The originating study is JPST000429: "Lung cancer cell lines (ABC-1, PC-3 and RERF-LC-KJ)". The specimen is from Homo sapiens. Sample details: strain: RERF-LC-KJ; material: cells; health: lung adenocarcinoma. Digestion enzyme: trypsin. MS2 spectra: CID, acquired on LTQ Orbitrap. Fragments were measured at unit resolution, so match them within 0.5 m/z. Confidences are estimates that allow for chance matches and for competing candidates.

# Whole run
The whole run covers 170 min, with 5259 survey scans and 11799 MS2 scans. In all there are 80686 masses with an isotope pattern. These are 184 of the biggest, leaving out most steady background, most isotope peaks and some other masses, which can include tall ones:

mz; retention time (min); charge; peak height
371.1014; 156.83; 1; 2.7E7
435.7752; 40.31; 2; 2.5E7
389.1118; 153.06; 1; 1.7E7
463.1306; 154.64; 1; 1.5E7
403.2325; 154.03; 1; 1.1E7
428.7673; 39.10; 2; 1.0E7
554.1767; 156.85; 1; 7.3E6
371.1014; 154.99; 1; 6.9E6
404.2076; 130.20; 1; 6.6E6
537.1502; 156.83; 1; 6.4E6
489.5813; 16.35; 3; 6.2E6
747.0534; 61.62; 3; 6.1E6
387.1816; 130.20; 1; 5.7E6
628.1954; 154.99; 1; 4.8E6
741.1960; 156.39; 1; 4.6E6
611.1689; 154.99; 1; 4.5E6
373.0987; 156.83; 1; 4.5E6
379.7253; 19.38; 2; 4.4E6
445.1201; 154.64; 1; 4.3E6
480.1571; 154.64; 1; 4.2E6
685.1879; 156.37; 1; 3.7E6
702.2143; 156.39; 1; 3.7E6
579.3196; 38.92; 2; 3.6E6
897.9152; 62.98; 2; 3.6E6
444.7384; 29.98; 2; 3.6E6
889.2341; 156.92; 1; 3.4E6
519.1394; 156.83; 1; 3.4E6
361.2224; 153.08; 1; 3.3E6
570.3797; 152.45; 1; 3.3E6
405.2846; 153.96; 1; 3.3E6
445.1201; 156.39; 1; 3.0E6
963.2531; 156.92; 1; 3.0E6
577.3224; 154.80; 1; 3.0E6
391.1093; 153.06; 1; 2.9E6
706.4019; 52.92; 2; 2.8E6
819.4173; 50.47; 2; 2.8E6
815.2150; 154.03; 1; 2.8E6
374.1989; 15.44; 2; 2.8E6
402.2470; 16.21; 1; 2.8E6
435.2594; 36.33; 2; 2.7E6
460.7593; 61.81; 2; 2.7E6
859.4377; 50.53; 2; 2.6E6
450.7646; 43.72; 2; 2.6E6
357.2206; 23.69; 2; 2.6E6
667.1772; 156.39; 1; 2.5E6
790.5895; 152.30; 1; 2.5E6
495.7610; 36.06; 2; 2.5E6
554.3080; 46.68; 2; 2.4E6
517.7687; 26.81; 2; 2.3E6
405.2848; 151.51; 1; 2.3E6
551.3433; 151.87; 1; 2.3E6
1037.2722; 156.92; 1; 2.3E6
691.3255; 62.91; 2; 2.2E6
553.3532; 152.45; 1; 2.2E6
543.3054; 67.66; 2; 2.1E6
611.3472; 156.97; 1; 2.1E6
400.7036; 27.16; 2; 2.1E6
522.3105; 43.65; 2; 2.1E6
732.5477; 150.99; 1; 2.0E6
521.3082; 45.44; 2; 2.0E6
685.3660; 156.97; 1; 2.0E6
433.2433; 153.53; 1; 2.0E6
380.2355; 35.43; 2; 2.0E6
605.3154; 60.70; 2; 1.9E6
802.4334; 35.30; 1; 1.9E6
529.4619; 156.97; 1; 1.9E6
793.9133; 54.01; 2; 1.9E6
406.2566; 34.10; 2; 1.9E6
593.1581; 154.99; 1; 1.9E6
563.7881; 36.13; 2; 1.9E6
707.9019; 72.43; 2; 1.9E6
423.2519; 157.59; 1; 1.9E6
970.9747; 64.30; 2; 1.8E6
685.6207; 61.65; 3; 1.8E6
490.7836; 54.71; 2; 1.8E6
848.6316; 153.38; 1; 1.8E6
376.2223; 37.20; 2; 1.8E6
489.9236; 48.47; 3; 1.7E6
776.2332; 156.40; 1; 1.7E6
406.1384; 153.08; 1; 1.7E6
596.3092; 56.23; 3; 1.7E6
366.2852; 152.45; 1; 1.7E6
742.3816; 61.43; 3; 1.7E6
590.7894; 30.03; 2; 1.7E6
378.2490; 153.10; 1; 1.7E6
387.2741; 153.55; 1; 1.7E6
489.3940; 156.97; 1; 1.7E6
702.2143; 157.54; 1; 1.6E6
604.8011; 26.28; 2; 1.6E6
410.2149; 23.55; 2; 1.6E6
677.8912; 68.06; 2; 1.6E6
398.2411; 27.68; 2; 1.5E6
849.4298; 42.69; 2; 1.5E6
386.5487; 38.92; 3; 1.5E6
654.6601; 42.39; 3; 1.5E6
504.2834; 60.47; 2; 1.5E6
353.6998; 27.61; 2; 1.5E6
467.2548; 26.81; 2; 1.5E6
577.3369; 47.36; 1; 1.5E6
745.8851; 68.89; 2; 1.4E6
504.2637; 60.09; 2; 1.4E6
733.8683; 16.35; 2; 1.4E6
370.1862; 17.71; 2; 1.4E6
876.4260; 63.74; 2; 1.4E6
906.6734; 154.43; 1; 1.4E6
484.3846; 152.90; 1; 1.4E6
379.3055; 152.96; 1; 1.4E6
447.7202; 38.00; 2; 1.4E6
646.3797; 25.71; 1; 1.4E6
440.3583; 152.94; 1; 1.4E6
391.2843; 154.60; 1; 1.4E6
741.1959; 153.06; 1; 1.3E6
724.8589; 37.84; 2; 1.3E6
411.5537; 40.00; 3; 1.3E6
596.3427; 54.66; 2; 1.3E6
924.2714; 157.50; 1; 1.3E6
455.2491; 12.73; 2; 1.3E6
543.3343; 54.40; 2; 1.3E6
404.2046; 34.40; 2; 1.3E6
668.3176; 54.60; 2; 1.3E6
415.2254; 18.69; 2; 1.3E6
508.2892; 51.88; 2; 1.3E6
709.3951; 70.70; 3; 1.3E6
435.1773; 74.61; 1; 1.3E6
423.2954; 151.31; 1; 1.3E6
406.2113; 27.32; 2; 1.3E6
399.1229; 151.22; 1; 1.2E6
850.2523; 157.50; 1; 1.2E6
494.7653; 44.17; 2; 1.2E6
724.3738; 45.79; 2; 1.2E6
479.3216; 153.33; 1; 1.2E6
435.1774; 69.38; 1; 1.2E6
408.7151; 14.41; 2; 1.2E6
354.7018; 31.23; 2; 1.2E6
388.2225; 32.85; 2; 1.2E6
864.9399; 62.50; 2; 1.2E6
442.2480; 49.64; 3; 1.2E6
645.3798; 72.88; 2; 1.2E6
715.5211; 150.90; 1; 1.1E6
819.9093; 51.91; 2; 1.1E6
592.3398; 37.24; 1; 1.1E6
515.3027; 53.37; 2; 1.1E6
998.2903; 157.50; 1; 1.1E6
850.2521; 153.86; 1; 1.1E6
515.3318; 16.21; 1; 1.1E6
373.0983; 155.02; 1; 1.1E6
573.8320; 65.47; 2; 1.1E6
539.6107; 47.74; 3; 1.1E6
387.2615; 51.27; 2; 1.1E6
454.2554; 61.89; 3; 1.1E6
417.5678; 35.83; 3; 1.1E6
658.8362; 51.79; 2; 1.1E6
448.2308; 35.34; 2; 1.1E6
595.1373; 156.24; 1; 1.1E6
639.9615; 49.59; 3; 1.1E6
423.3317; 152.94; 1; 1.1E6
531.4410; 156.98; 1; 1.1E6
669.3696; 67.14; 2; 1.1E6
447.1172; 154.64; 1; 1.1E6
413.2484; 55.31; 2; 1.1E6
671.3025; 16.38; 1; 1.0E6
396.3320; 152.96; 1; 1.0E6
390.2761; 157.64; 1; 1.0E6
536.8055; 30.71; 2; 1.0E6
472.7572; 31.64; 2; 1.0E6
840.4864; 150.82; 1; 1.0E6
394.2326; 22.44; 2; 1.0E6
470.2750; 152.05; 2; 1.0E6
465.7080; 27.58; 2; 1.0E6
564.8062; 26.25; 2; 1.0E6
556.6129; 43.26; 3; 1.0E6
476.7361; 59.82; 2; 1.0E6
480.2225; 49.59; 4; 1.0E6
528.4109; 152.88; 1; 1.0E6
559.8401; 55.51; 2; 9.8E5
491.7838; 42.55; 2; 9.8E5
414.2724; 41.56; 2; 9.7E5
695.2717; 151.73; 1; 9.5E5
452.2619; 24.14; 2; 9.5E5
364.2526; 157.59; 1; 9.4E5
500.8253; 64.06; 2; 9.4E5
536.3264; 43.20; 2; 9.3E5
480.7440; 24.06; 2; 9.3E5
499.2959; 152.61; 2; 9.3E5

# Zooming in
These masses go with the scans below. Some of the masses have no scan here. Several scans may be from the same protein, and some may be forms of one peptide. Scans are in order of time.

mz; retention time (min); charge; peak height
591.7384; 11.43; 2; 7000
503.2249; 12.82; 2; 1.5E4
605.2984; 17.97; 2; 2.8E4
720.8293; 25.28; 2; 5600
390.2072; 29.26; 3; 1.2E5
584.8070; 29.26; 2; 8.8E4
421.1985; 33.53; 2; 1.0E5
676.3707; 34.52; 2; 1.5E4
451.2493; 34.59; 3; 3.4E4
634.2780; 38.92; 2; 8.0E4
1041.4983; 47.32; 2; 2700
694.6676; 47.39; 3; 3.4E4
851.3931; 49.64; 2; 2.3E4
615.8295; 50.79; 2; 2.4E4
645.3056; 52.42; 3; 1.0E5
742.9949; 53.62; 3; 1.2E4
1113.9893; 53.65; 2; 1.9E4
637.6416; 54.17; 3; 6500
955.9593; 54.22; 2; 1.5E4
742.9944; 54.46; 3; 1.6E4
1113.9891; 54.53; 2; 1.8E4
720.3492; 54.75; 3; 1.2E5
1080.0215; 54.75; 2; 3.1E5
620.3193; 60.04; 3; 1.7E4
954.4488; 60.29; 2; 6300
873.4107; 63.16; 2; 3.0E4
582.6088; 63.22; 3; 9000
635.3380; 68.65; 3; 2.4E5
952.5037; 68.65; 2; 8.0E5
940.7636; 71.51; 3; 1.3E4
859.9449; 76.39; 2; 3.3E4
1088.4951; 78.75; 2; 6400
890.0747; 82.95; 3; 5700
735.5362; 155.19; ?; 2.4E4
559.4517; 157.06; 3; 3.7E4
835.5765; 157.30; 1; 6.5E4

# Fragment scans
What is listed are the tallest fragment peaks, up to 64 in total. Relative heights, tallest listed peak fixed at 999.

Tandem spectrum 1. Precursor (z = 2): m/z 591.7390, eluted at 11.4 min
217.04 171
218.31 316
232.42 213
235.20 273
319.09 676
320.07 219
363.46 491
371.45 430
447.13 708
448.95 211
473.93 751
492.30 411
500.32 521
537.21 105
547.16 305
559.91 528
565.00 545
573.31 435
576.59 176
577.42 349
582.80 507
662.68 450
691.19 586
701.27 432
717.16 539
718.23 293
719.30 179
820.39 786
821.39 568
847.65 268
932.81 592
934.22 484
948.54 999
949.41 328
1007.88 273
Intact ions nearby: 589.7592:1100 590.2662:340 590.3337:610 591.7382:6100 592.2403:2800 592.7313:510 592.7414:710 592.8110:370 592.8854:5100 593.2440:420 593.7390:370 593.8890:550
Likeliest peptide: SM(ox)QEDEQSGR
Estimated confidence: 99%
From: Vesicle-trafficking protein SEC22b (SEC22B, O75396)
Fragment assignments:
| m/z | ion |
|---|---|
| 217.04 | b2-H2O |
| 232.42 | y2 |
| 235.20 | b2 |
| 319.09 | y3 |
| 447.13 | y4 |
| 492.30 | b4 |
| 576.59 | y5 |
| 582.80 | precursor-H2O²⁺ |
| 691.19 | y6 |
| 820.39 | y7 |
| 948.54 | y8 |
| 949.41 | y8+i |

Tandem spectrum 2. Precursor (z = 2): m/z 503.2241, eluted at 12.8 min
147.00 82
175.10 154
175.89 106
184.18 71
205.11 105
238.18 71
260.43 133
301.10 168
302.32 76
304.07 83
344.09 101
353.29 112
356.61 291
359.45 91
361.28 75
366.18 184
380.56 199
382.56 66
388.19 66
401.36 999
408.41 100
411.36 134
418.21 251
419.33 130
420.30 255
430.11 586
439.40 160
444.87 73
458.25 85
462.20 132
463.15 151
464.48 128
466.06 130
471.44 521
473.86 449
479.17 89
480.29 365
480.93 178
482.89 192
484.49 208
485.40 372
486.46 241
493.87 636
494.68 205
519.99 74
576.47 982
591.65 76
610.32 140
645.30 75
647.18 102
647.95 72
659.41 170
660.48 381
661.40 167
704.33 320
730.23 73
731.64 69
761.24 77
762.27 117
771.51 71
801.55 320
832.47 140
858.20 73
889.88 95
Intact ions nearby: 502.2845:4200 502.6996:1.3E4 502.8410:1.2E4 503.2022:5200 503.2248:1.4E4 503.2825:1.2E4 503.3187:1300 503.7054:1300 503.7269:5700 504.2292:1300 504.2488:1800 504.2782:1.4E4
Likeliest peptide: M(ox)GPGAASGGER
Estimated confidence: 99%
From: Ras-related protein Rab-1B (RAB1B, Q9H0U4) (or a close relative)
Fragment assignments:
| m/z | ion |
|---|---|
| 175.10 | y1 |
| 205.11 | b2 |
| 304.07 | y2 |
| 361.28 | y3 |
| 401.36 | y9²⁺ |
| 418.21 | y4 |
| 430.11 | b5 |
| 493.87 | precursor-H2O²⁺ |
| 576.47 | y6 |
| 645.30 | b8 |
| 647.18 | y7 |
| 704.33 | y8 |
| 801.55 | y9 |

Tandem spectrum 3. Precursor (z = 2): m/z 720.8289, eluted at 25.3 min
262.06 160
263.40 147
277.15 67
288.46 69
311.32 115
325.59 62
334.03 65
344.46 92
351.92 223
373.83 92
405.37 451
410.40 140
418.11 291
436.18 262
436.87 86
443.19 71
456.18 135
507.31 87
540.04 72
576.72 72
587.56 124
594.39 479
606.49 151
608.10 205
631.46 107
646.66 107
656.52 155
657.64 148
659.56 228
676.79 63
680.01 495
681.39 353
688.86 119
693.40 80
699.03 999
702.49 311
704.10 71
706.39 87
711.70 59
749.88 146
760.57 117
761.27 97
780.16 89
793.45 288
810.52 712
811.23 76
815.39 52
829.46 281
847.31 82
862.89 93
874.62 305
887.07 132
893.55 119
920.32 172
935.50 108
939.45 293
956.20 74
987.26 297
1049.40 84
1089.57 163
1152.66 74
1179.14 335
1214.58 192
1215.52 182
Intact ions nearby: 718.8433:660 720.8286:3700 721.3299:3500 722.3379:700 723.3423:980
Likeliest peptide: LLM[+15.9949]EQESSAC[+71.0371]SR
Estimated confidence: 90%
From: Peroxisomal membrane protein 11B (PEX11B, O96011)
Fragment assignments:
| m/z | ion |
|---|---|
| 262.06 | y2 |
| 436.18 | y3 |
| 507.31 | y4 |
| 594.39 | y5 |
| 608.10 | y10²⁺ |
| 631.46 | b5 |
| 681.39 | y6 |
| 760.57 | b6 |
| 793.45 | y7-NH3 |
| 810.52 | y7 |
| 829.46 | b7-H2O |
| 847.31 | b7 |
| 1214.58 | y10 |
| 1215.52 | y10+i |

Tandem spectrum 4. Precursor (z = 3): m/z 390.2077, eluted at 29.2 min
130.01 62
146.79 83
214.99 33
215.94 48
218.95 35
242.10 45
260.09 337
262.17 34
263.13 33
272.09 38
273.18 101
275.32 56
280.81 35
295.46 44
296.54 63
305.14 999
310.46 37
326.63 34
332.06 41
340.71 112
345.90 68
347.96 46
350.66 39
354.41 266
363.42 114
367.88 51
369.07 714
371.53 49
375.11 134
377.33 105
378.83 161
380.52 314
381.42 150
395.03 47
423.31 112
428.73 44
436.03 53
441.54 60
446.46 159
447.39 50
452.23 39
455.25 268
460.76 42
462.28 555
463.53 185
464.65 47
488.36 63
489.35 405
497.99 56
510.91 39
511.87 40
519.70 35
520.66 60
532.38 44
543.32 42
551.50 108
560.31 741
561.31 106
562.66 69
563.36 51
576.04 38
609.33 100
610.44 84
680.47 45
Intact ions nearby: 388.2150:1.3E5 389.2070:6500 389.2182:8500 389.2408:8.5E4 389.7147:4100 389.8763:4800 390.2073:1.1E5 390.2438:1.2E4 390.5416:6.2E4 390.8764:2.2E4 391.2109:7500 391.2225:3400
Likeliest peptide: KGLYM(ox)ANDLK
Estimated confidence: 99%
From: Glutathione S-transferase kappa 1 (GSTK1, Q9Y2Q3)
Fragment assignments:
| m/z | ion |
|---|---|
| 260.09 | y2 |
| 305.14 | b5²⁺ |
| 340.71 | b6²⁺ |
| 354.41 | y6²⁺ |
| 375.11 | y3 |
| 446.46 | b8-H2O²⁺ |
| 455.25 | b8²⁺ |
| 462.28 | b4 |
| 489.35 | y4 |
| 560.31 | y5 |
| 561.31 | y5+i |
| 609.33 | b5 |
| 680.47 | b6 |

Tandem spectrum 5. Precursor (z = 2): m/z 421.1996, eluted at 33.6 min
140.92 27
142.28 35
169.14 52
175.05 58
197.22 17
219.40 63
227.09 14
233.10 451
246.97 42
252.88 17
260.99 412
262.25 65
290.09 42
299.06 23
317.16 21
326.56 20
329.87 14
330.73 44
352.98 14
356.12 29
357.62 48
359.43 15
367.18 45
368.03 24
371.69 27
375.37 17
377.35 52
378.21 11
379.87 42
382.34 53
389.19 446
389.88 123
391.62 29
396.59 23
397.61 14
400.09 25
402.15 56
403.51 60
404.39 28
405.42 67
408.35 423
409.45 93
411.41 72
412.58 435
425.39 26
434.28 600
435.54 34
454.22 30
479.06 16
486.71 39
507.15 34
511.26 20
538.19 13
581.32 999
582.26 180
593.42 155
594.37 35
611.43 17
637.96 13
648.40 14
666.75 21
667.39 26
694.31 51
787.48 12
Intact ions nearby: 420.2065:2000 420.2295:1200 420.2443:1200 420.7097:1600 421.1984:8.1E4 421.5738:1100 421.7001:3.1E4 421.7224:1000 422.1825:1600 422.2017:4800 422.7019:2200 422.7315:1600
Likeliest peptide: M(ox)LFGSDR
Estimated confidence: 99%
From: Glutathione S-transferase kappa 1 (GSTK1, Q9Y2Q3)
Fragment assignments:
| m/z | ion |
|---|---|
| 175.05 | y1 |
| 233.10 | a2 |
| 260.99 | b2 |
| 290.09 | y2 |
| 377.35 | y3 |
| 378.21 | y3+i |
| 408.35 | b3 |
| 409.45 | b3+i |
| 412.58 | precursor-H2O²⁺ |
| 434.28 | y4 |
| 581.32 | y5 |
| 582.26 | y5+i |
| 667.39 | b6 |
| 694.31 | y6 |

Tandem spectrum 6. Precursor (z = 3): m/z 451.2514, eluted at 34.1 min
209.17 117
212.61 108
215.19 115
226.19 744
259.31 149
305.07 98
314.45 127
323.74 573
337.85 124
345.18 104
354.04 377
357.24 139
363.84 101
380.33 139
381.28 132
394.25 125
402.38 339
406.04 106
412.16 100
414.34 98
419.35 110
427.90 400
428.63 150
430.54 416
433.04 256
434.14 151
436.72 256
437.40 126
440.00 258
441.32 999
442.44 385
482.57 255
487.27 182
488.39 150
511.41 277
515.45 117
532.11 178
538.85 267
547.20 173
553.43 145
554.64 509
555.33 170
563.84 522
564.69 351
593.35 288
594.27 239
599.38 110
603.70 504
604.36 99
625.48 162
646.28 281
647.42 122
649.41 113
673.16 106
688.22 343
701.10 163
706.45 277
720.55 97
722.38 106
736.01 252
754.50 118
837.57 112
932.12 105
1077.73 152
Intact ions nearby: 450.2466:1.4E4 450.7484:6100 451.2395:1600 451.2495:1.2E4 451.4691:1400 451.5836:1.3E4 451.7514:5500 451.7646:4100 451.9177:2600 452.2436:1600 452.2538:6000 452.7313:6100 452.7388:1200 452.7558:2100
Likeliest peptide: KPPPPELDM(ox)AIK
Estimated confidence: 98%
From: UPF0690 protein C1orf52 (C1orf52, Q8N6N3)
Fragment assignments:
| m/z | ion |
|---|---|
| 209.17 | b2-NH3 |
| 226.19 | b2 |
| 259.31 | b5²⁺ |
| 323.74 | b6²⁺ |
| 354.04 | y6²⁺ |
| 380.33 | b7²⁺ |
| 402.38 | b4-H2O |
| 511.41 | b9²⁺ |
| 515.45 | y9²⁺ |
| 547.20 | b10²⁺ |
| 563.84 | y10²⁺ |
| 593.35 | y5 |
| 603.70 | b11²⁺ |
| 646.28 | b6 |
| 647.42 | b6+i |
| 706.45 | y6 |

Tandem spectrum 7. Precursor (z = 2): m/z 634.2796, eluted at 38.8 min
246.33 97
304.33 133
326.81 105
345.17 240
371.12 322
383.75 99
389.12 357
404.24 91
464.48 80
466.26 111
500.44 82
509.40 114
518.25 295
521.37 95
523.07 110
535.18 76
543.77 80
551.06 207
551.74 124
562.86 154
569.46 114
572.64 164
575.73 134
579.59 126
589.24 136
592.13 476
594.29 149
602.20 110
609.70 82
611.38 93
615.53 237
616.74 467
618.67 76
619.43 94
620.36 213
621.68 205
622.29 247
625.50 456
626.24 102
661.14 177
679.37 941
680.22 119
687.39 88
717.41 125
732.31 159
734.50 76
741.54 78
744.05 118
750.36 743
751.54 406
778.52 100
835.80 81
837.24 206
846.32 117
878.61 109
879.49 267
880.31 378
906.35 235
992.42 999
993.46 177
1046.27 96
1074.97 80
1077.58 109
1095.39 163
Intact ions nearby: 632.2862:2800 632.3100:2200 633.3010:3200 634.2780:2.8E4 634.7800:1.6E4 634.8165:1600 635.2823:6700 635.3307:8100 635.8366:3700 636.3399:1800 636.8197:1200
Likeliest peptide: C[+71.0371]TLEAGAM[+15.9949]TFH
Estimated confidence: 90%
From: Vesicle-trafficking protein SEC22b (SEC22B, O75396)
Fragment assignments:
| m/z | ion |
|---|---|
| 371.12 | b3-H2O |
| 389.12 | b3 |
| 404.24 | y3 |
| 518.25 | b4 |
| 551.06 | y4 |
| 589.24 | b5 |
| 622.29 | y5 |
| 625.50 | precursor-H2O²⁺ |
| 679.37 | y6 |
| 680.22 | y6+i |
| 717.41 | b7 |
| 732.31 | y7-H2O |
| 750.36 | y7 |
| 751.54 | y7+i |
| 846.32 | b8-H2O |
| 879.49 | y8 |
| 992.42 | y9 |
| 993.46 | y9+i |

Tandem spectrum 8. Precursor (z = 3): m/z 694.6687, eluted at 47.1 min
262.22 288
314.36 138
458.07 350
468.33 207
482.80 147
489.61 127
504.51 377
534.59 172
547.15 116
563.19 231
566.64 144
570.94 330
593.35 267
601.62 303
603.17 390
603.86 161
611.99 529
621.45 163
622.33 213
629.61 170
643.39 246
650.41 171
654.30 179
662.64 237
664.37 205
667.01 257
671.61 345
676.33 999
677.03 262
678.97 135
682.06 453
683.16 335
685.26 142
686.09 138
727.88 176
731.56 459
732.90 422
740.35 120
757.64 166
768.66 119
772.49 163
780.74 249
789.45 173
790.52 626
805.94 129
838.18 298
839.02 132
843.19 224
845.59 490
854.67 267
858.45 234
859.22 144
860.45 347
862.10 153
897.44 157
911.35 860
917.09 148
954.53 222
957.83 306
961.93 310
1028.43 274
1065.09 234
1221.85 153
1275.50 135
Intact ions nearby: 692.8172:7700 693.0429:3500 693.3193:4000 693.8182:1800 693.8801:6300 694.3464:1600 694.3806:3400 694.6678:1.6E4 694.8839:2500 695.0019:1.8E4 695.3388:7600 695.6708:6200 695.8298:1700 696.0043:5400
Likeliest peptide: FRPIDTTM(ox)DEEQVELSR
Estimated confidence: 99%
From: Calcineurin B homologous protein 3 (TESC, Q96BS2)
Fragment assignments:
| m/z | ion |
|---|---|
| 262.22 | y2 |
| 504.51 | y4 |
| 603.17 | y5 or b10-H2O²⁺ |
| 611.99 | b10²⁺ |
| 676.33 | b11²⁺ |
| 677.03 | y11²⁺ |
| 731.56 | y6 |
| 740.35 | b12²⁺ |
| 845.59 | b14-H2O²⁺ |
| 854.67 | b14²⁺ |
| 860.45 | y7 |
| 911.35 | b15²⁺ |
| 954.53 | b16²⁺ |

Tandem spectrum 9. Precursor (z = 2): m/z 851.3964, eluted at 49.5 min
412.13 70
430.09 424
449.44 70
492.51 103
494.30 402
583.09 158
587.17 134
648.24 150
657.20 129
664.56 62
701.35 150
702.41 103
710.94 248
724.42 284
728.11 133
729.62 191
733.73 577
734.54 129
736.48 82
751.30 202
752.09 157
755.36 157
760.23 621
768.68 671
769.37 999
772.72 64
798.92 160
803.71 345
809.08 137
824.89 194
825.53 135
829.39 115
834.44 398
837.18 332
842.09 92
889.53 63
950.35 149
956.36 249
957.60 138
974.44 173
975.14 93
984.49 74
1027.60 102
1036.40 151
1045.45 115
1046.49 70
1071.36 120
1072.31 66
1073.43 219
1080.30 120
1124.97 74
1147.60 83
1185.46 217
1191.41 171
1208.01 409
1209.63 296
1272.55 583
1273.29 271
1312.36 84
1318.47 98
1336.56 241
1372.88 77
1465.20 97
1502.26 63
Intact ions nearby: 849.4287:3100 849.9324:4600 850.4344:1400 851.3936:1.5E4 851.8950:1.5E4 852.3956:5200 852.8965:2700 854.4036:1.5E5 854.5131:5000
Likeliest peptide: QTTVSNSQQAYQEAF
Estimated confidence: 99%
From: 14-3-3 protein beta/alpha (YWHAB, P31946)
Fragment assignments:
| m/z | ion |
|---|---|
| 412.13 | b4-H2O |
| 430.09 | b4 |
| 494.30 | y4 |
| 657.20 | y5 |
| 701.35 | b7-NH3 |
| 829.39 | b8-NH3 |
| 956.36 | b9-H2O |
| 974.44 | b9 |
| 984.49 | y8 |
| 1045.45 | b10 |
| 1046.49 | b10+i |
| 1071.36 | y9 |
| 1072.31 | y9+i |
| 1185.46 | y10 |
| 1191.41 | b11-NH3 |
| 1272.55 | y11 |
| 1318.47 | b12-H2O |
| 1336.56 | b12 |

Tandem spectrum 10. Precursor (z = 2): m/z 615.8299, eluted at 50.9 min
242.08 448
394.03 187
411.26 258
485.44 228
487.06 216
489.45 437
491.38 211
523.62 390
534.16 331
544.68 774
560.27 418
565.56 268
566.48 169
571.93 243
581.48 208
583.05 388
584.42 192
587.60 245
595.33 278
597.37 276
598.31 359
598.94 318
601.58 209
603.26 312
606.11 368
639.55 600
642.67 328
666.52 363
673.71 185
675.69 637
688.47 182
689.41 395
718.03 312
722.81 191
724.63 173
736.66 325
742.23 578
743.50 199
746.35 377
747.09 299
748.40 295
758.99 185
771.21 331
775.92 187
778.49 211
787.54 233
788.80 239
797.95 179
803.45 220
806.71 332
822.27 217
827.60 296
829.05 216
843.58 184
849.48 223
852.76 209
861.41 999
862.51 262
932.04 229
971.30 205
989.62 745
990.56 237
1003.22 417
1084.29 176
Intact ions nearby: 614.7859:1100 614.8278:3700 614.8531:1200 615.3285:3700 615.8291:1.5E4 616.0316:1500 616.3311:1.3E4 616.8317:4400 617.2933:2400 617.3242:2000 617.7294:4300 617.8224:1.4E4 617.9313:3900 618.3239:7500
Likeliest peptide: AAVQDWATQIK
Estimated confidence: 99%
From: Ras-related protein Rab-3D (RAB3D, O95716)
Fragment assignments:
| m/z | ion |
|---|---|
| 242.08 | b3 |
| 544.68 | y9²⁺ |
| 560.27 | y5 |
| 742.23 | b7 |
| 746.35 | y6 |
| 861.41 | y7 |
| 862.51 | y7+i |
| 989.62 | y8 |
| 990.56 | y8+i |

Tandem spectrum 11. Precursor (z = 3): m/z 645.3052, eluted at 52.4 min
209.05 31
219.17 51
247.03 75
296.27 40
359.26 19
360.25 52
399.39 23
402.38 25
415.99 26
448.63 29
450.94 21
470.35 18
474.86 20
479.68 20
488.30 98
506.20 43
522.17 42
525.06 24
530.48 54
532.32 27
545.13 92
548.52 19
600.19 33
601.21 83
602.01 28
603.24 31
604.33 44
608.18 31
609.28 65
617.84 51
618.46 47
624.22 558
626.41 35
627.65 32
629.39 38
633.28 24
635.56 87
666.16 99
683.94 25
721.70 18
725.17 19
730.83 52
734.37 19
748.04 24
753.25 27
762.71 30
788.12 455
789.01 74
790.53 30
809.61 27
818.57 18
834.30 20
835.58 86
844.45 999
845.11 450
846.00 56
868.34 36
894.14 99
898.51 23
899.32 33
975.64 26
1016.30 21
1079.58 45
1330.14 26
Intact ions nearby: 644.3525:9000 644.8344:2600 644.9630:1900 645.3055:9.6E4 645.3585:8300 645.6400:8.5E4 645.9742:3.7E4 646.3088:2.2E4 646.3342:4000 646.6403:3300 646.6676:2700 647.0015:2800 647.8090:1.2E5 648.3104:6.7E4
Likeliest peptide: M(ox)VIDEELLGDGHSYSPR
Estimated confidence: 99%
From: Proteasome subunit beta type-4 (PSMB4, P28070)
Fragment assignments:
| m/z | ion |
|---|---|
| 219.17 | a2 |
| 247.03 | b2 |
| 360.25 | b3 |
| 488.30 | y9²⁺ |
| 522.17 | y4 |
| 545.13 | y10²⁺ |
| 601.21 | y11²⁺ |
| 604.33 | b5 |
| 609.28 | y5 |
| 666.16 | y12²⁺ |
| 788.12 | y14²⁺ or b14²⁺ |
| 835.58 | y15-H2O²⁺ |
| 844.45 | y15²⁺ |
| 894.14 | y16²⁺ |

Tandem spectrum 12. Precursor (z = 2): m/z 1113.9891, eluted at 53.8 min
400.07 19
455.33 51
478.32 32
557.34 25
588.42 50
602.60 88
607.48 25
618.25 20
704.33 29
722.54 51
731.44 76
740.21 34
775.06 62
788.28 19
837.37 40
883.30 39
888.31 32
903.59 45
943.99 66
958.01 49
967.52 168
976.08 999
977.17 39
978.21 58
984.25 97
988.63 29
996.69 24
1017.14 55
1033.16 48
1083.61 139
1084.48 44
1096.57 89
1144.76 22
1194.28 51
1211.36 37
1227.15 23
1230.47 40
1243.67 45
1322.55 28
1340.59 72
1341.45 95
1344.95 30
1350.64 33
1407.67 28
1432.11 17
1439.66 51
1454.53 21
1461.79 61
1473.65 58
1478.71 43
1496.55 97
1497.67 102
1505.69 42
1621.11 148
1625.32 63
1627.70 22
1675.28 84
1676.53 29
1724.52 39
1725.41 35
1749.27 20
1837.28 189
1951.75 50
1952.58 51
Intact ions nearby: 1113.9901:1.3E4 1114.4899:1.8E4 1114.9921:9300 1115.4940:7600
Likeliest peptide: YIPEVEGVEQVM(ox)DDESDEK
Estimated confidence: 99%
From: NFU1 iron-sulfur cluster scaffold homolog, mitochondrial (NFU1, Q9UMS0)
Fragment assignments:
| m/z | ion |
|---|---|
| 478.32 | y4 |
| 602.60 | b5 |
| 607.48 | y5 |
| 704.33 | y6-H2O |
| 722.54 | y6 |
| 731.44 | b6 |
| 788.28 | b7 |
| 837.37 | y7 |
| 976.08 | y17²⁺ |
| 984.25 | y8 |
| 988.63 | a9 |
| 1083.61 | y9 |
| 1084.48 | y9+i |
| 1144.76 | b10 |
| 1243.67 | b11 |
| 1322.55 | y11-H2O |
| 1340.59 | y11 |
| 1439.66 | y12 |
| 1478.71 | y13-H2O |
| 1496.55 | y13 |
| 1497.67 | y13+i |
| 1505.69 | b13 |
| 1951.75 | b17 |
| 1952.58 | b17+i |

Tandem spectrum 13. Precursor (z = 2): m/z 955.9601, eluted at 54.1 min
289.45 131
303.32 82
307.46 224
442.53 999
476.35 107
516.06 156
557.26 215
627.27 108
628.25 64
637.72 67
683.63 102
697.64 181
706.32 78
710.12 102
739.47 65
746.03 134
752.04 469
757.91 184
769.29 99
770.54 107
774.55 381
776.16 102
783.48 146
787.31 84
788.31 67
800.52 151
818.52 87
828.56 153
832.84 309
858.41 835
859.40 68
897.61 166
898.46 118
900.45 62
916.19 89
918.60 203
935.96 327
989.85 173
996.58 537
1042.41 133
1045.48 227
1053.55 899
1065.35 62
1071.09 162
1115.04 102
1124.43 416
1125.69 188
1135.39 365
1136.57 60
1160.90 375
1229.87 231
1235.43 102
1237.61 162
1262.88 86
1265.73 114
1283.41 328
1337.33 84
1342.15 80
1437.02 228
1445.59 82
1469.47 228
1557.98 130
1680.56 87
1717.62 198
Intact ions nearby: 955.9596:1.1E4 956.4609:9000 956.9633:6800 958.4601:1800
Likeliest peptide: DC[+71.0371]GGAAQLAGPAAEADPLGR
Estimated confidence: 90%
From: E3 ubiquitin-protein ligase RNF114 (RNF114, Q9Y508)
Fragment assignments:
| m/z | ion |
|---|---|
| 442.53 | y4 |
| 557.26 | y5 |
| 683.63 | y14²⁺ |
| 710.12 | y15-H2O²⁺ |
| 739.47 | y7-H2O |
| 769.29 | b8-H2O |
| 787.31 | b8 |
| 828.56 | y8 |
| 858.41 | b9 |
| 859.40 | b9+i |
| 996.58 | y10 |
| 1053.55 | y11 |
| 1065.35 | b12-H2O |
| 1124.43 | y12 |
| 1237.61 | y13 |
| 1283.41 | b14 |
| 1469.47 | b16 |

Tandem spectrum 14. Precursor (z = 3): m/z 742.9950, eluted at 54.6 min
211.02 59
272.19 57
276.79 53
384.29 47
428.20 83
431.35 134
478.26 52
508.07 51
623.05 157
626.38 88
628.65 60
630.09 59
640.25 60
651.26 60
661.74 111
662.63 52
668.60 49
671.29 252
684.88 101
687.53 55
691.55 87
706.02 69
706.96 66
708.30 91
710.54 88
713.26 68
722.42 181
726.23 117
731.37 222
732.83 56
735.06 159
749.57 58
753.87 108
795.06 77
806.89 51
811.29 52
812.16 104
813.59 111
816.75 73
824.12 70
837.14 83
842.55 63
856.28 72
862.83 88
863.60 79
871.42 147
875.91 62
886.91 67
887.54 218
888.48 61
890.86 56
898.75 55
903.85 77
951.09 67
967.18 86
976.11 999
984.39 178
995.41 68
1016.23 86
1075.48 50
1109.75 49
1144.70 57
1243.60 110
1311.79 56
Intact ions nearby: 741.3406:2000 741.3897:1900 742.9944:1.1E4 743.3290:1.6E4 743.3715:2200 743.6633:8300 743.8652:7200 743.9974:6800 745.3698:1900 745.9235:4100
Same neutral mass as scan 12, at another charge. Recurring here: scan 12's b6, b10, b11, y4, y6, y7, y8 and y17²⁺.
Likeliest peptide: YIPEVEGVEQVM(ox)DDESDEK
Estimated confidence: 99%
From: NFU1 iron-sulfur cluster scaffold homolog, mitochondrial (NFU1, Q9UMS0)
Fragment assignments:
| m/z | ion |
|---|---|
| 478.26 | y4 |
| 661.74 | y11-H2O²⁺ |
| 713.26 | b6-H2O |
| 722.42 | y6 |
| 731.37 | b6 |
| 813.59 | y14²⁺ |
| 837.14 | y7 |
| 862.83 | y15²⁺ |
| 887.54 | b8 |
| 888.48 | b8+i |
| 976.11 | y17²⁺ |
| 984.39 | y8 |
| 1144.70 | b10 |
| 1243.60 | b11 |

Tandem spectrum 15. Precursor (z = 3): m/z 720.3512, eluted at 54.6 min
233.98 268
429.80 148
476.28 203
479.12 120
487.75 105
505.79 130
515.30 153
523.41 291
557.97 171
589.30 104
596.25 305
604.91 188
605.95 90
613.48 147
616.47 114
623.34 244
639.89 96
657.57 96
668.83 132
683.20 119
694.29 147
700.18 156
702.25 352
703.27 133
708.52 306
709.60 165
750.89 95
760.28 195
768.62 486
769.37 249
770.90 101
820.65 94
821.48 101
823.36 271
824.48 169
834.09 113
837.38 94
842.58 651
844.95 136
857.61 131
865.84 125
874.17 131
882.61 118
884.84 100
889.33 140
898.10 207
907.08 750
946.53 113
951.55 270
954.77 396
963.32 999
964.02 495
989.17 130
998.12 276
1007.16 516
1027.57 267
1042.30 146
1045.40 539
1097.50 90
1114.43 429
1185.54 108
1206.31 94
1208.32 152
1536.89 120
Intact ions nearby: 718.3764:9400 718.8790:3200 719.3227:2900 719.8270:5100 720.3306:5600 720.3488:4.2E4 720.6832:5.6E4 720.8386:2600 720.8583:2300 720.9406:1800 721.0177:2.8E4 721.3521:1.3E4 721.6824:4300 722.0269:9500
Compared with scan 9, this peptide measures about 457.25 Da heavier. Recurring here: scan 9's b10. Shifted by that mass: that scan's y4 to 951.55 (y8 here), y5 to 1114.43 (y9 here).
Likeliest peptide: QTTVSNSQQAYQEAFEISK
Estimated confidence: 99%
From: 14-3-3 protein beta/alpha (YWHAB, P31946)
Fragment assignments:
| m/z | ion |
|---|---|
| 233.98 | y2 |
| 476.28 | y4 |
| 487.75 | b9²⁺ |
| 523.41 | b10²⁺ |
| 557.97 | y9²⁺ |
| 604.91 | b11²⁺ |
| 623.34 | y5 |
| 657.57 | y11²⁺ |
| 668.83 | b12²⁺ |
| 694.29 | y6 |
| 700.18 | b7-H2O |
| 768.62 | b14²⁺ |
| 823.36 | y7 |
| 824.48 | y7+i |
| 842.58 | b15²⁺ |
| 865.84 | y15²⁺ |
| 898.10 | b16-H2O²⁺ |
| 907.08 | b16²⁺ |
| 951.55 | y8 |
| 954.77 | b17-H2O²⁺ |
| 963.32 | b17²⁺ |
| 998.12 | b18-H2O²⁺ |
| 1007.16 | b18²⁺ |
| 1045.40 | b10 |
| 1097.50 | y9-NH3 |
| 1114.43 | y9 |
| 1185.54 | y10 |
| 1208.32 | b11 |

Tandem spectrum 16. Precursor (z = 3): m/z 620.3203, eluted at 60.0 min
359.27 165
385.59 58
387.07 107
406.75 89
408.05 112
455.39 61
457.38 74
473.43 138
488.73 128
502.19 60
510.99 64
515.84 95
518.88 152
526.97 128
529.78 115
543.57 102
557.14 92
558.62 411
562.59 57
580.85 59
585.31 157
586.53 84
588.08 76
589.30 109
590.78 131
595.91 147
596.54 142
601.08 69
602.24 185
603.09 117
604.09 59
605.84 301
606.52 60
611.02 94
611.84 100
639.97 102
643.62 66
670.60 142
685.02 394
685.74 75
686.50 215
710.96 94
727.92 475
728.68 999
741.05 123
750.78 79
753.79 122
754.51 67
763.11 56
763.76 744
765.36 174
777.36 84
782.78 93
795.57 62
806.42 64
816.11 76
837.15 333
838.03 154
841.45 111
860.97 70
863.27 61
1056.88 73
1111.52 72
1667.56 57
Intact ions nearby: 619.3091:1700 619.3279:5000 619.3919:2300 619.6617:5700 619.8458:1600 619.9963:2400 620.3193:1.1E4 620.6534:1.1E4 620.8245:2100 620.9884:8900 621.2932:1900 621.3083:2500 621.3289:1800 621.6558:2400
Likeliest peptide: ADFADEC[+71.0371]PKPELLAIR
Estimated confidence: 90%
From: Ran-specific GTPase-activating protein (RANBP1, P43487)
Fragment assignments:
| m/z | ion |
|---|---|
| 359.27 | y3 |
| 387.07 | b4-H2O |
| 455.39 | y4-NH3 |
| 502.19 | b5-H2O |
| 515.84 | b9-H2O²⁺ |
| 518.88 | y9²⁺ |
| 558.62 | y14³⁺ |
| 585.31 | y5 |
| 605.84 | y10²⁺ |
| 670.60 | y11²⁺ |
| 727.92 | y12²⁺ |
| 750.78 | b13²⁺ |
| 754.51 | y13-H2O²⁺ |
| 763.76 | y13²⁺ |
| 777.36 | b14-H2O²⁺ |
| 837.15 | y14²⁺ |

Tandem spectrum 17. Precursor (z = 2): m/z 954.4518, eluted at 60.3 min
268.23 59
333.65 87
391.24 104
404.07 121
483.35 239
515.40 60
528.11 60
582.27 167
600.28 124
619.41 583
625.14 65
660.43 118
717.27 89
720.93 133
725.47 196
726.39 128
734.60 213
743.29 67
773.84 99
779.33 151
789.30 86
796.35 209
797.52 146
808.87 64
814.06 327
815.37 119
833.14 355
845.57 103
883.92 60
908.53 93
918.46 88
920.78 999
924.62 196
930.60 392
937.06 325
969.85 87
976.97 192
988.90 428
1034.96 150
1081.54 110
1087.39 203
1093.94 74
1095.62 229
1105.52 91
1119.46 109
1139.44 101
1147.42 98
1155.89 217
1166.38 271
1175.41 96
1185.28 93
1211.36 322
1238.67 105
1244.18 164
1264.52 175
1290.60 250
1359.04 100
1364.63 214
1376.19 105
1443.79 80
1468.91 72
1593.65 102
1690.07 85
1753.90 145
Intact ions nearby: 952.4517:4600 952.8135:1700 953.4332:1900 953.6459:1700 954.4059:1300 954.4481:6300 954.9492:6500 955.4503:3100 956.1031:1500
Likeliest peptide: SINTEVVAC[+71.0371]SVDSQFTH
Estimated confidence: 90%
From: Peroxiredoxin-4 (PRDX4, Q13162)
Fragment assignments:
| m/z | ion |
|---|---|
| 404.07 | y3 |
| 515.40 | y4-NH3 |
| 528.11 | b5-NH3 |
| 619.41 | y5 |
| 725.47 | b7-H2O |
| 734.60 | y6 |
| 743.29 | b7 |
| 920.78 | y8 |
| 1264.52 | y11 |
| 1593.65 | y14 |

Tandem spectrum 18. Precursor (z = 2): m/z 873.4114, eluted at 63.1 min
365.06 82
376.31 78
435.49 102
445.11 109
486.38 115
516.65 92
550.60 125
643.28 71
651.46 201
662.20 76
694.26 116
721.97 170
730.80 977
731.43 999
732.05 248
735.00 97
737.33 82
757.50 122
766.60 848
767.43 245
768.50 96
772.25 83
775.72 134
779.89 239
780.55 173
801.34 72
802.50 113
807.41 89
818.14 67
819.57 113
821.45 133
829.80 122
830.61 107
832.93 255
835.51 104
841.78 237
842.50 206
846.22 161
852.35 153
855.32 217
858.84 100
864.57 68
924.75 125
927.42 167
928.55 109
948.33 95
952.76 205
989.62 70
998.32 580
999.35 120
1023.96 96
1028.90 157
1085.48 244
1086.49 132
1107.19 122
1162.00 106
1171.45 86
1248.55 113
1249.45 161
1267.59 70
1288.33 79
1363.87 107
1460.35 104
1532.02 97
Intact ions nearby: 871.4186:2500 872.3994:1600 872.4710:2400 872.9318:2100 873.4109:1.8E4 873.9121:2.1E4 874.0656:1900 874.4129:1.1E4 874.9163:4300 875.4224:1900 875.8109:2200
Likeliest peptide: LTAPDYSAFETDIM(ox)R
Estimated confidence: 99%
From: Pre-mRNA-splicing factor SPF27 (BCAS2, O75934)
Fragment assignments:
| m/z | ion |
|---|---|
| 643.28 | b6-H2O |
| 651.46 | y5 |
| 730.80 | y12²⁺ |
| 766.60 | y13²⁺ |
| 780.55 | y6 |
| 801.34 | b8-H2O |
| 819.57 | b8 |
| 864.57 | precursor-H2O²⁺ |
| 927.42 | y7 |
| 928.55 | y7+i |
| 948.33 | b9-H2O |
| 998.32 | y8 |
| 999.35 | y8+i |
| 1085.48 | y9 |
| 1086.49 | y9+i |
| 1248.55 | y10 |

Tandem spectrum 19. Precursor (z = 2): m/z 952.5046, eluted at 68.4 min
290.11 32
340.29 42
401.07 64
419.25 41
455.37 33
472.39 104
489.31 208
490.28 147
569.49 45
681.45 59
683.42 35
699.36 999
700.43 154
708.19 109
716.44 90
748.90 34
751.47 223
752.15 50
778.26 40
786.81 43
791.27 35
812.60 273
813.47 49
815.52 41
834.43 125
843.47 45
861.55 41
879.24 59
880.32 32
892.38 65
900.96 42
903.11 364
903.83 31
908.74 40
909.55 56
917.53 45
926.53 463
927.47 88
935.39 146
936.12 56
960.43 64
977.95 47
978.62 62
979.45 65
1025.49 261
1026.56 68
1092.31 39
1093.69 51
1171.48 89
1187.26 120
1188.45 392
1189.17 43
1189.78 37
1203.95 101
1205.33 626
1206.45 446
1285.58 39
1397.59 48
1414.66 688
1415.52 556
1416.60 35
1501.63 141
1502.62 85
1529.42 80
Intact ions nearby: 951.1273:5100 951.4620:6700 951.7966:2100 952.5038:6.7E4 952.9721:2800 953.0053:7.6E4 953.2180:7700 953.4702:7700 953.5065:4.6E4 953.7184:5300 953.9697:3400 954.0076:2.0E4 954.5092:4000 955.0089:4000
Likeliest peptide: AFLASPEYVNLPINGNGK
Estimated confidence: 99%
From: Glutathione S-transferase P (GSTP1, P09211)
Fragment assignments:
| m/z | ion |
|---|---|
| 472.39 | b5-H2O |
| 489.31 | y5 |
| 681.45 | y7-H2O |
| 699.36 | y7 |
| 700.43 | y7+i |
| 708.19 | y13²⁺ |
| 716.44 | b7 |
| 751.47 | y14²⁺ |
| 786.81 | y15²⁺ |
| 812.60 | y8 |
| 813.47 | y8+i |
| 834.43 | y16-H2O²⁺ |
| 843.47 | y16²⁺ |
| 861.55 | b8-H2O |
| 879.24 | b8 |
| 880.32 | b8+i |
| 909.55 | y9-NH3 |
| 926.53 | y9 |
| 927.47 | y9+i |
| 960.43 | b9-H2O |
| 978.62 | b9 |
| 1025.49 | y10 |
| 1026.56 | y10+i |
| 1092.31 | b10 |
| 1171.48 | y11-NH3 |
| 1188.45 | y11 |
| 1205.33 | b11 |
| 1206.45 | b11+i |
| 1285.58 | b12-NH3 |
| 1414.66 | y13 |
| 1415.52 | y13+i |
| 1501.63 | y14 |
| 1502.62 | y14+i |

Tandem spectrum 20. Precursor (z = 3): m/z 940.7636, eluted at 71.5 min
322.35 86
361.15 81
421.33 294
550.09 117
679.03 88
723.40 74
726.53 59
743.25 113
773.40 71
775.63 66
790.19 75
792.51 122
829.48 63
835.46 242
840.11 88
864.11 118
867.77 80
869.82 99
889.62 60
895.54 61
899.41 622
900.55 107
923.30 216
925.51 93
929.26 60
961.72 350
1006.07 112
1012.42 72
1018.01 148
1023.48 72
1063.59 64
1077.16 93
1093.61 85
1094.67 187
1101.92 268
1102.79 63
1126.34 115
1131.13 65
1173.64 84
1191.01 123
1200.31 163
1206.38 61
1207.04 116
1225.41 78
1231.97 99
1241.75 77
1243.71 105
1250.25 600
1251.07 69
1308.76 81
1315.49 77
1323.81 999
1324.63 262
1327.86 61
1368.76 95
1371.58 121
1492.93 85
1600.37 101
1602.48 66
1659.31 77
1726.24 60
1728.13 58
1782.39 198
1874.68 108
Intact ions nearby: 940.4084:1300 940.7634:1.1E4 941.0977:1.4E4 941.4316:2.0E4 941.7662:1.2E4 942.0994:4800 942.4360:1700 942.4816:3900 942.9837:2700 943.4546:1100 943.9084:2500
Likeliest peptide: QEC[+71.0371]GEPALPSASEEQVAQDTEEVFR
Estimated confidence: 90%
From: Bcl-2 homologous antagonist/killer (BAK1, Q16611)
Fragment assignments:
| m/z | ion |
|---|---|
| 322.35 | y2 |
| 421.33 | y3 |
| 864.11 | b16²⁺ |
| 869.82 | y15²⁺ |
| 895.54 | y7 |
| 899.41 | b8 or b17²⁺ |
| 961.72 | y17²⁺ |
| 1018.01 | y18²⁺ |
| 1023.48 | y8 |
| 1094.67 | y9 |
| 1101.92 | y20²⁺ |
| 1250.25 | b23²⁺ |
| 1323.81 | b24²⁺ |

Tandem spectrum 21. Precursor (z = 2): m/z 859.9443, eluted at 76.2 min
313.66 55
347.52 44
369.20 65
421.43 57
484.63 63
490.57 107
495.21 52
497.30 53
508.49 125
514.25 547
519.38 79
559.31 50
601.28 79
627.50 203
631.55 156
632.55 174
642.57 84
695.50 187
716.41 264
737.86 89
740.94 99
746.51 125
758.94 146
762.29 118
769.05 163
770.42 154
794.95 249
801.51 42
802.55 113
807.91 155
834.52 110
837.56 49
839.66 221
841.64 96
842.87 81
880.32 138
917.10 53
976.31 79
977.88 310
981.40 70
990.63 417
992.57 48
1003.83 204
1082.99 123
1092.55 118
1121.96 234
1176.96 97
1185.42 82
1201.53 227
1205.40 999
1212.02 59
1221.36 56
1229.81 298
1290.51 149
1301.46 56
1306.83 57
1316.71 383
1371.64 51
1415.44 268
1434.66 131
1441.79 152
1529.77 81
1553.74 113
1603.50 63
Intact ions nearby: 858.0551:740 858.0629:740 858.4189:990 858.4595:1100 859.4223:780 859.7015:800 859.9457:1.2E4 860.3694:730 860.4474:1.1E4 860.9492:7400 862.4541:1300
Relative to scan 19, this peptide measures about 185.12 Da lighter. The peaks in common include that scan's b7, b10 and b11. Shifted by that mass: scan 19's y7 to 514.25 (y5 here), y8 to 627.50 (y6 here), y13 to 1229.81 (y11 here), y14 to 1316.71 (y12 here).
Likeliest peptide: AFLASPEYVNLPINGN
Estimated confidence: 99%
From: Glutathione S-transferase P (GSTP1, P09211)
Fragment assignments:
| m/z | ion |
|---|---|
| 497.30 | y5-NH3 |
| 514.25 | y5 |
| 559.31 | a6 |
| 627.50 | y6 |
| 716.41 | b7 |
| 1092.55 | b10 |
| 1205.40 | b11 |
| 1229.81 | y11 |
| 1316.71 | y12 |
| 1529.77 | b14 |

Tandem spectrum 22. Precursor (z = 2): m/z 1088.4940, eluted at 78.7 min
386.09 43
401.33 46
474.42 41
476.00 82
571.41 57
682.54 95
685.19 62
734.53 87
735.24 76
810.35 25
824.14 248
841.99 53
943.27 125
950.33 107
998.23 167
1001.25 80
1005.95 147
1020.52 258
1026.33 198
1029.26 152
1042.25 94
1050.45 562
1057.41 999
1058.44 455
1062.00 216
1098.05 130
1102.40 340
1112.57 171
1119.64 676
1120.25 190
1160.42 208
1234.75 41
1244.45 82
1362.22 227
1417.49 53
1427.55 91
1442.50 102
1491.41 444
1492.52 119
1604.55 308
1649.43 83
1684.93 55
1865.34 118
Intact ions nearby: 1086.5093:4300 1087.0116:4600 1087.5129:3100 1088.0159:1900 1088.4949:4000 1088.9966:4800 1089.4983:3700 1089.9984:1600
Likeliest peptide: YLSQEEAQAVDQELFNEY
Estimated confidence: 90%
From: NAD(P)H-hydrate epimerase (NAXE, Q8NCW5)
Fragment assignments:
| m/z | ion |
|---|---|
| 685.19 | y5 |
| 1020.52 | b9 |
| 1057.41 | y8 |
| 1058.44 | y8+i |
| 1102.40 | b10-NH3 |
| 1119.64 | b10 |
| 1234.75 | b11 |
| 1491.41 | b13 |
| 1492.52 | b13+i |
| 1604.55 | b14 |
| 1684.93 | y14 |

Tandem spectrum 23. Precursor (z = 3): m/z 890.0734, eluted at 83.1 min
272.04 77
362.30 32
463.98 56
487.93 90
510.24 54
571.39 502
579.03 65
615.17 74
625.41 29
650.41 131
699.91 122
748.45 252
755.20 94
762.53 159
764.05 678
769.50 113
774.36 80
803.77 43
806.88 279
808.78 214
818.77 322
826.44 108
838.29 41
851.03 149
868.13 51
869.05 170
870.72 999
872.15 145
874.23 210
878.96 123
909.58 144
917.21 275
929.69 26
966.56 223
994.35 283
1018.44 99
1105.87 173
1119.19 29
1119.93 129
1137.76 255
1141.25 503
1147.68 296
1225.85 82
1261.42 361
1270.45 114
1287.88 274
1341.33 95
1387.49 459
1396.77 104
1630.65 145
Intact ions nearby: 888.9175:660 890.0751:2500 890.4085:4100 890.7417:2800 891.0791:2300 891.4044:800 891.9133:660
Likeliest peptide: MVM(ox)PSWFDLM(ox)GLSPDAPEDEAGIK
Estimated confidence: 60%
Lower-ranked matches: M(ox)VMPSWFDLM(ox)GLSPDAPEDEAGIK [20%]; M(ox)VM(ox)PSWFDLMGLSPDAPEDEAGIK [5%]
The doubt is over which residue is modified.
From: Acyl-protein thioesterase 2 (LYPLA2, O95372)
Fragment assignments, assuming the first:
| m/z | ion |
|---|---|
| 571.39 | y11²⁺ |
| 699.91 | y14²⁺ |
| 748.45 | b6 |
| 764.05 | b13²⁺ |
| 803.77 | b14-H2O²⁺ |
| 870.72 | b15²⁺ |
| 929.69 | y9 |
| 1141.25 | b20²⁺ |
| 1261.42 | b23²⁺ |
| 1270.45 | b10 |

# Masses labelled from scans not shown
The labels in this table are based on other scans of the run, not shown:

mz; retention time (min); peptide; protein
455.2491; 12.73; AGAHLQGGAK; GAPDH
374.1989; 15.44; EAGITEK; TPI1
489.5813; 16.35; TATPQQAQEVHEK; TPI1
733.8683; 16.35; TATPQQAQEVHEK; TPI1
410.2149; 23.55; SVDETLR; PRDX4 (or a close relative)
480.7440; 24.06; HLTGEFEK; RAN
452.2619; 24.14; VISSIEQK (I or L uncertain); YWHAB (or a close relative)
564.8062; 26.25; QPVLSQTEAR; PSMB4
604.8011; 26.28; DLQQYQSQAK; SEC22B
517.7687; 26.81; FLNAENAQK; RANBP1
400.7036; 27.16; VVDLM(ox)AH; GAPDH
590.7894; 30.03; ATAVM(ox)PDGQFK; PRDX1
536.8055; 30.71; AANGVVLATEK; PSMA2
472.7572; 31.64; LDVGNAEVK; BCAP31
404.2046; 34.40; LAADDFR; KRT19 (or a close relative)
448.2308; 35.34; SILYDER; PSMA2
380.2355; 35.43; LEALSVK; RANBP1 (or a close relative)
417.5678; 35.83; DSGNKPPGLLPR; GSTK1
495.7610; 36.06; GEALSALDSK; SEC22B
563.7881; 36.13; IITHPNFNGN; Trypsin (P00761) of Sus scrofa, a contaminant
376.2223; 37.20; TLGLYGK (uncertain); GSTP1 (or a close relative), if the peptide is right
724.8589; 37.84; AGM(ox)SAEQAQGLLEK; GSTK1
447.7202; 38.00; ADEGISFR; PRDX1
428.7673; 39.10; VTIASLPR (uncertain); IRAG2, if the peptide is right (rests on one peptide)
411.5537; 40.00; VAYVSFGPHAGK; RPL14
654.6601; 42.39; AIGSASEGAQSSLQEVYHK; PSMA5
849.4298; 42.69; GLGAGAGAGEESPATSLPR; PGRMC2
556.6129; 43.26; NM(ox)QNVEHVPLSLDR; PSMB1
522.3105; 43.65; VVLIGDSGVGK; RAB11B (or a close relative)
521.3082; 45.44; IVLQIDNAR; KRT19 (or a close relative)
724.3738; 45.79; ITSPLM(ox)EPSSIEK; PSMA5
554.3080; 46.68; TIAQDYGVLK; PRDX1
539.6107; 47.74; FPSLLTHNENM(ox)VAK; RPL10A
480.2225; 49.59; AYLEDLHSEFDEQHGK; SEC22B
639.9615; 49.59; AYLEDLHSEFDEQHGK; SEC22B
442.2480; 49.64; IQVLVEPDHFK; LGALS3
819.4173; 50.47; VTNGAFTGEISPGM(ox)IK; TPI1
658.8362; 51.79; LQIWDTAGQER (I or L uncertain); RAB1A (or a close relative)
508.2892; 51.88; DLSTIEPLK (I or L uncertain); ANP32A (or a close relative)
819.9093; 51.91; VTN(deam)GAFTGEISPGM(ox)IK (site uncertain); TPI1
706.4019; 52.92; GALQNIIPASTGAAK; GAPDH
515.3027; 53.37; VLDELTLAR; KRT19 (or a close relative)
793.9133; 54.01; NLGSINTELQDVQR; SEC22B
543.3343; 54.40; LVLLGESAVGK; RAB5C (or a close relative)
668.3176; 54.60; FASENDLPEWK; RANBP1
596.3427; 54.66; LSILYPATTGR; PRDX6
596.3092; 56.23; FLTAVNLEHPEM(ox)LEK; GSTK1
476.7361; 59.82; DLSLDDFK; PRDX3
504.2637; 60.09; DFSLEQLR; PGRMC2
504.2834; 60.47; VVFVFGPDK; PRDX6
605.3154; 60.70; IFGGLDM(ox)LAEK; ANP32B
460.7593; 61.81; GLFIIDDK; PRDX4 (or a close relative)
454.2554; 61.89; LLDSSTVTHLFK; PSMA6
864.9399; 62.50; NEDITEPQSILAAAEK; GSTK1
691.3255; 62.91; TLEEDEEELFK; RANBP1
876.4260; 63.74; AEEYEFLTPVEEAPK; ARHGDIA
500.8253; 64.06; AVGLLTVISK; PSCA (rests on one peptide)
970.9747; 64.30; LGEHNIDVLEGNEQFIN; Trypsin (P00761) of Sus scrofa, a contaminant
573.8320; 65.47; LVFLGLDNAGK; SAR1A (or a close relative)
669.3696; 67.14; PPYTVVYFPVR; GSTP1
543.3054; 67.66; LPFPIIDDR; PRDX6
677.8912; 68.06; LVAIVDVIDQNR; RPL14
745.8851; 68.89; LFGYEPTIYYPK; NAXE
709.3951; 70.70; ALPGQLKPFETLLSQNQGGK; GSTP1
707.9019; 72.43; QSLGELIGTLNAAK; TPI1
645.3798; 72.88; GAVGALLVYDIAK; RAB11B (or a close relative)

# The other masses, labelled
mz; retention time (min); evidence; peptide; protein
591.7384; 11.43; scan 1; SM(ox)QEDEQSGR; SEC22B
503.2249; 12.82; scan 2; M(ox)GPGAASGGER; RAB1B (or a close relative)
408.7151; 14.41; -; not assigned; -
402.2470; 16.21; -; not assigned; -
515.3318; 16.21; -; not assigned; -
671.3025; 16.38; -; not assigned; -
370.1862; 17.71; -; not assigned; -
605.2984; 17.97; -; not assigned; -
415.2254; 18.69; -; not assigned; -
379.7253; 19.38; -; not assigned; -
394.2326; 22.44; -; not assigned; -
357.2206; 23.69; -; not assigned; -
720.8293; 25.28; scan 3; LLM[+15.9949]EQESSAC[+71.0371]SR; PEX11B
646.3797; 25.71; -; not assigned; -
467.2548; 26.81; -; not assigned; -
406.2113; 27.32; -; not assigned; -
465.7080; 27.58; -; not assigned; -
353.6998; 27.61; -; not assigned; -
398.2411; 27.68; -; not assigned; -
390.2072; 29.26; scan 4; KGLYM(ox)ANDLK; GSTK1
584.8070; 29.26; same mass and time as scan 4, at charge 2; KGLYM(ox)ANDLK; GSTK1
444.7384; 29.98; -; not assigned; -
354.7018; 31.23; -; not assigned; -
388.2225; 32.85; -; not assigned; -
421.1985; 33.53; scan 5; M(ox)LFGSDR; GSTK1
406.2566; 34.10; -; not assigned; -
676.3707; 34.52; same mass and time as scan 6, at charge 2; KPPPPELDM(ox)AIK; C1orf52
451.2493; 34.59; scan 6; KPPPPELDM(ox)AIK; C1orf52
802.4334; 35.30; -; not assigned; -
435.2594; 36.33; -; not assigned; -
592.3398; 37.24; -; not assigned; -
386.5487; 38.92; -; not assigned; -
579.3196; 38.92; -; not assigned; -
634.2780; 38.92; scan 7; C[+71.0371]TLEAGAM[+15.9949]TFH; SEC22B
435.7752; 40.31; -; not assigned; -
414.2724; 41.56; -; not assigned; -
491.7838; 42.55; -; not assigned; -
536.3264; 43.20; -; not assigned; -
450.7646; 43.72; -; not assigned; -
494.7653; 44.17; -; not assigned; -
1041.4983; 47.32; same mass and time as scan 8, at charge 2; FRPIDTTM(ox)DEEQVELSR; TESC
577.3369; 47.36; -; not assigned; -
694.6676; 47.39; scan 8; FRPIDTTM(ox)DEEQVELSR; TESC
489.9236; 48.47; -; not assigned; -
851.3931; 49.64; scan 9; QTTVSNSQQAYQEAF; YWHAB
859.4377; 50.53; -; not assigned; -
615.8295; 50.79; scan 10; AAVQDWATQIK; RAB3D
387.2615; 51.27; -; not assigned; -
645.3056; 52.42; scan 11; M(ox)VIDEELLGDGHSYSPR; PSMB4
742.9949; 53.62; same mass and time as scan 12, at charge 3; YIPEVEGVEQVM(ox)DDESDEK; NFU1
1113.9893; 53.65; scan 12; YIPEVEGVEQVM(ox)DDESDEK; NFU1
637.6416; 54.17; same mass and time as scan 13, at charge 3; DC[+71.0371]GGAAQLAGPAAEADPLGR; RNF114
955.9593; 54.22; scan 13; DC[+71.0371]GGAAQLAGPAAEADPLGR; RNF114
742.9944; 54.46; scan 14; YIPEVEGVEQVM(ox)DDESDEK; NFU1
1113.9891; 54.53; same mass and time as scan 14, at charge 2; YIPEVEGVEQVM(ox)DDESDEK; NFU1
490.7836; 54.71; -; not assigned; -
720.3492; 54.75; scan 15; QTTVSNSQQAYQEAFEISK; YWHAB
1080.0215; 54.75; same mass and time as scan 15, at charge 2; QTTVSNSQQAYQEAFEISK; YWHAB
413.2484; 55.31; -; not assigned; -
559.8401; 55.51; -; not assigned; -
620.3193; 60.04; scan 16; ADFADEC[+71.0371]PKPELLAIR; RANBP1
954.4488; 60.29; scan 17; SINTEVVAC[+71.0371]SVDSQFTH; PRDX4
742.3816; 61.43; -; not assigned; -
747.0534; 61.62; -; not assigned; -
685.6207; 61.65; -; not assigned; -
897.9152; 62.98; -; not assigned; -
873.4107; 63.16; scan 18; LTAPDYSAFETDIM(ox)R; BCAS2
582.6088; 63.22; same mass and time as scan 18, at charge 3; LTAPDYSAFETDIM(ox)R; BCAS2
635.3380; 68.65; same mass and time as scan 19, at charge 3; AFLASPEYVNLPINGNGK; GSTP1
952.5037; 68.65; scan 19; AFLASPEYVNLPINGNGK; GSTP1
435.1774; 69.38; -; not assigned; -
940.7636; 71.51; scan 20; QEC[+71.0371]GEPALPSASEEQVAQDTEEVFR; BAK1
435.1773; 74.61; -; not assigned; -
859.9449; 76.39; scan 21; AFLASPEYVNLPINGN; GSTP1
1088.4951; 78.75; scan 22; YLSQEEAQAVDQELFNEY; NAXE
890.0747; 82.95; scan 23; MVM(ox)PSWFDLM(ox)GLSPDAPEDEAGIK (site uncertain); LYPLA2
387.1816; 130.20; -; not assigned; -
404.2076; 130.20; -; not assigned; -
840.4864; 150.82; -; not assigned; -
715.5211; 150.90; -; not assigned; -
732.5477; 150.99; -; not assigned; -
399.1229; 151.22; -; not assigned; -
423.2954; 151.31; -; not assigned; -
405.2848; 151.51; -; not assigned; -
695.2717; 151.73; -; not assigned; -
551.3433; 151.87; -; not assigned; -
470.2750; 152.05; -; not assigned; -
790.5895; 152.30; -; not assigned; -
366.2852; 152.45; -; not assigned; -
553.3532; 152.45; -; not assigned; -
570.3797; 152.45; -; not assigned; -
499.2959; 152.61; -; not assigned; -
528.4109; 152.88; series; likely a PEG-type polymer or detergent, one of a series 44.026 Da apart in neutral mass; -
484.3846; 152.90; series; likely a PEG-type polymer or detergent, one of a series 44.026 Da apart in neutral mass; -
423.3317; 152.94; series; likely a PEG-type polymer or detergent, one of a series 44.026 Da apart in neutral mass; -
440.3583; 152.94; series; likely a PEG-type polymer or detergent, one of a series 44.026 Da apart in neutral mass; -
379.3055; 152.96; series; likely a PEG-type polymer or detergent, one of a series 44.026 Da apart in neutral mass; -
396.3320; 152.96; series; likely a PEG-type polymer or detergent, one of a series 44.026 Da apart in neutral mass; -
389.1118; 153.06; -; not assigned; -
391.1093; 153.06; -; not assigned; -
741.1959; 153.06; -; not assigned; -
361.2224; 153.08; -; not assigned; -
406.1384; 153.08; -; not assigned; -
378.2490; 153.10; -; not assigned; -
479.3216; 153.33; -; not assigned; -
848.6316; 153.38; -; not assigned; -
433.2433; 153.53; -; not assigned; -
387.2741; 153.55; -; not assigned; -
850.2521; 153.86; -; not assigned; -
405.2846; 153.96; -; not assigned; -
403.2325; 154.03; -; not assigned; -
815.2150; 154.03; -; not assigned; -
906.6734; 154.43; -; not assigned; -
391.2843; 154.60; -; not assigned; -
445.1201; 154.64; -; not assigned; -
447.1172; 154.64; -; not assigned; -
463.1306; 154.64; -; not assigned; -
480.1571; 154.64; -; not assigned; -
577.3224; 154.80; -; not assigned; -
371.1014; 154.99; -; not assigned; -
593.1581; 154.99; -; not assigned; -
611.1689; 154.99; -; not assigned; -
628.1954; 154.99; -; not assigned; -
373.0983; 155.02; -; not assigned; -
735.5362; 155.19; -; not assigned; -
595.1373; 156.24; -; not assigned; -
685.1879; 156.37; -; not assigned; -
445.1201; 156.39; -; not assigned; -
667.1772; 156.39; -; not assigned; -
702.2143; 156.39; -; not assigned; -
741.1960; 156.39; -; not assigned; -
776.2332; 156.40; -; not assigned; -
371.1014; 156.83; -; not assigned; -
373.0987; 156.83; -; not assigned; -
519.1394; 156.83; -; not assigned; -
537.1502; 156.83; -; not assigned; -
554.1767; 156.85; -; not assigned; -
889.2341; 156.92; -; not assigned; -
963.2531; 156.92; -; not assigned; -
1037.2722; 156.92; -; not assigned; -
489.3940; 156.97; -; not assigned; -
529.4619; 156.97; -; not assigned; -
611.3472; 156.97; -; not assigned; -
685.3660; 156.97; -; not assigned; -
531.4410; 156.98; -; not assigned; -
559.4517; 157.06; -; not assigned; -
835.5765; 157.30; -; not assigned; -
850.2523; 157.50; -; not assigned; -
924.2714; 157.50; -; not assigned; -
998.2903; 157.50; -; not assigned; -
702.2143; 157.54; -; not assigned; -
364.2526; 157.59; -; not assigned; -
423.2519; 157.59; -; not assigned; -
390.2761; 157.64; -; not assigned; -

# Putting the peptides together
- Scans 1 and 7: 2 peptides of Vesicle-trafficking protein SEC22b (SEC22B, O75396). These scans cover residues 19-28 and 52-62 of its 215 residues.
- Scans 4 and 5: 2 peptides of Glutathione S-transferase kappa 1 (GSTK1, Q9Y2Q3). These scans cover residues 62-71 and 196-202 of its 226 residues.
- Scans 9 and 15: 2 peptides of 14-3-3 protein beta/alpha (YWHAB, P31946). These scans cover residues 141-159 of its 246 residues.
- Scans 19 and 21: 2 peptides of Glutathione S-transferase P (GSTP1, P09211). These scans cover residues 192-209 of its 210 residues.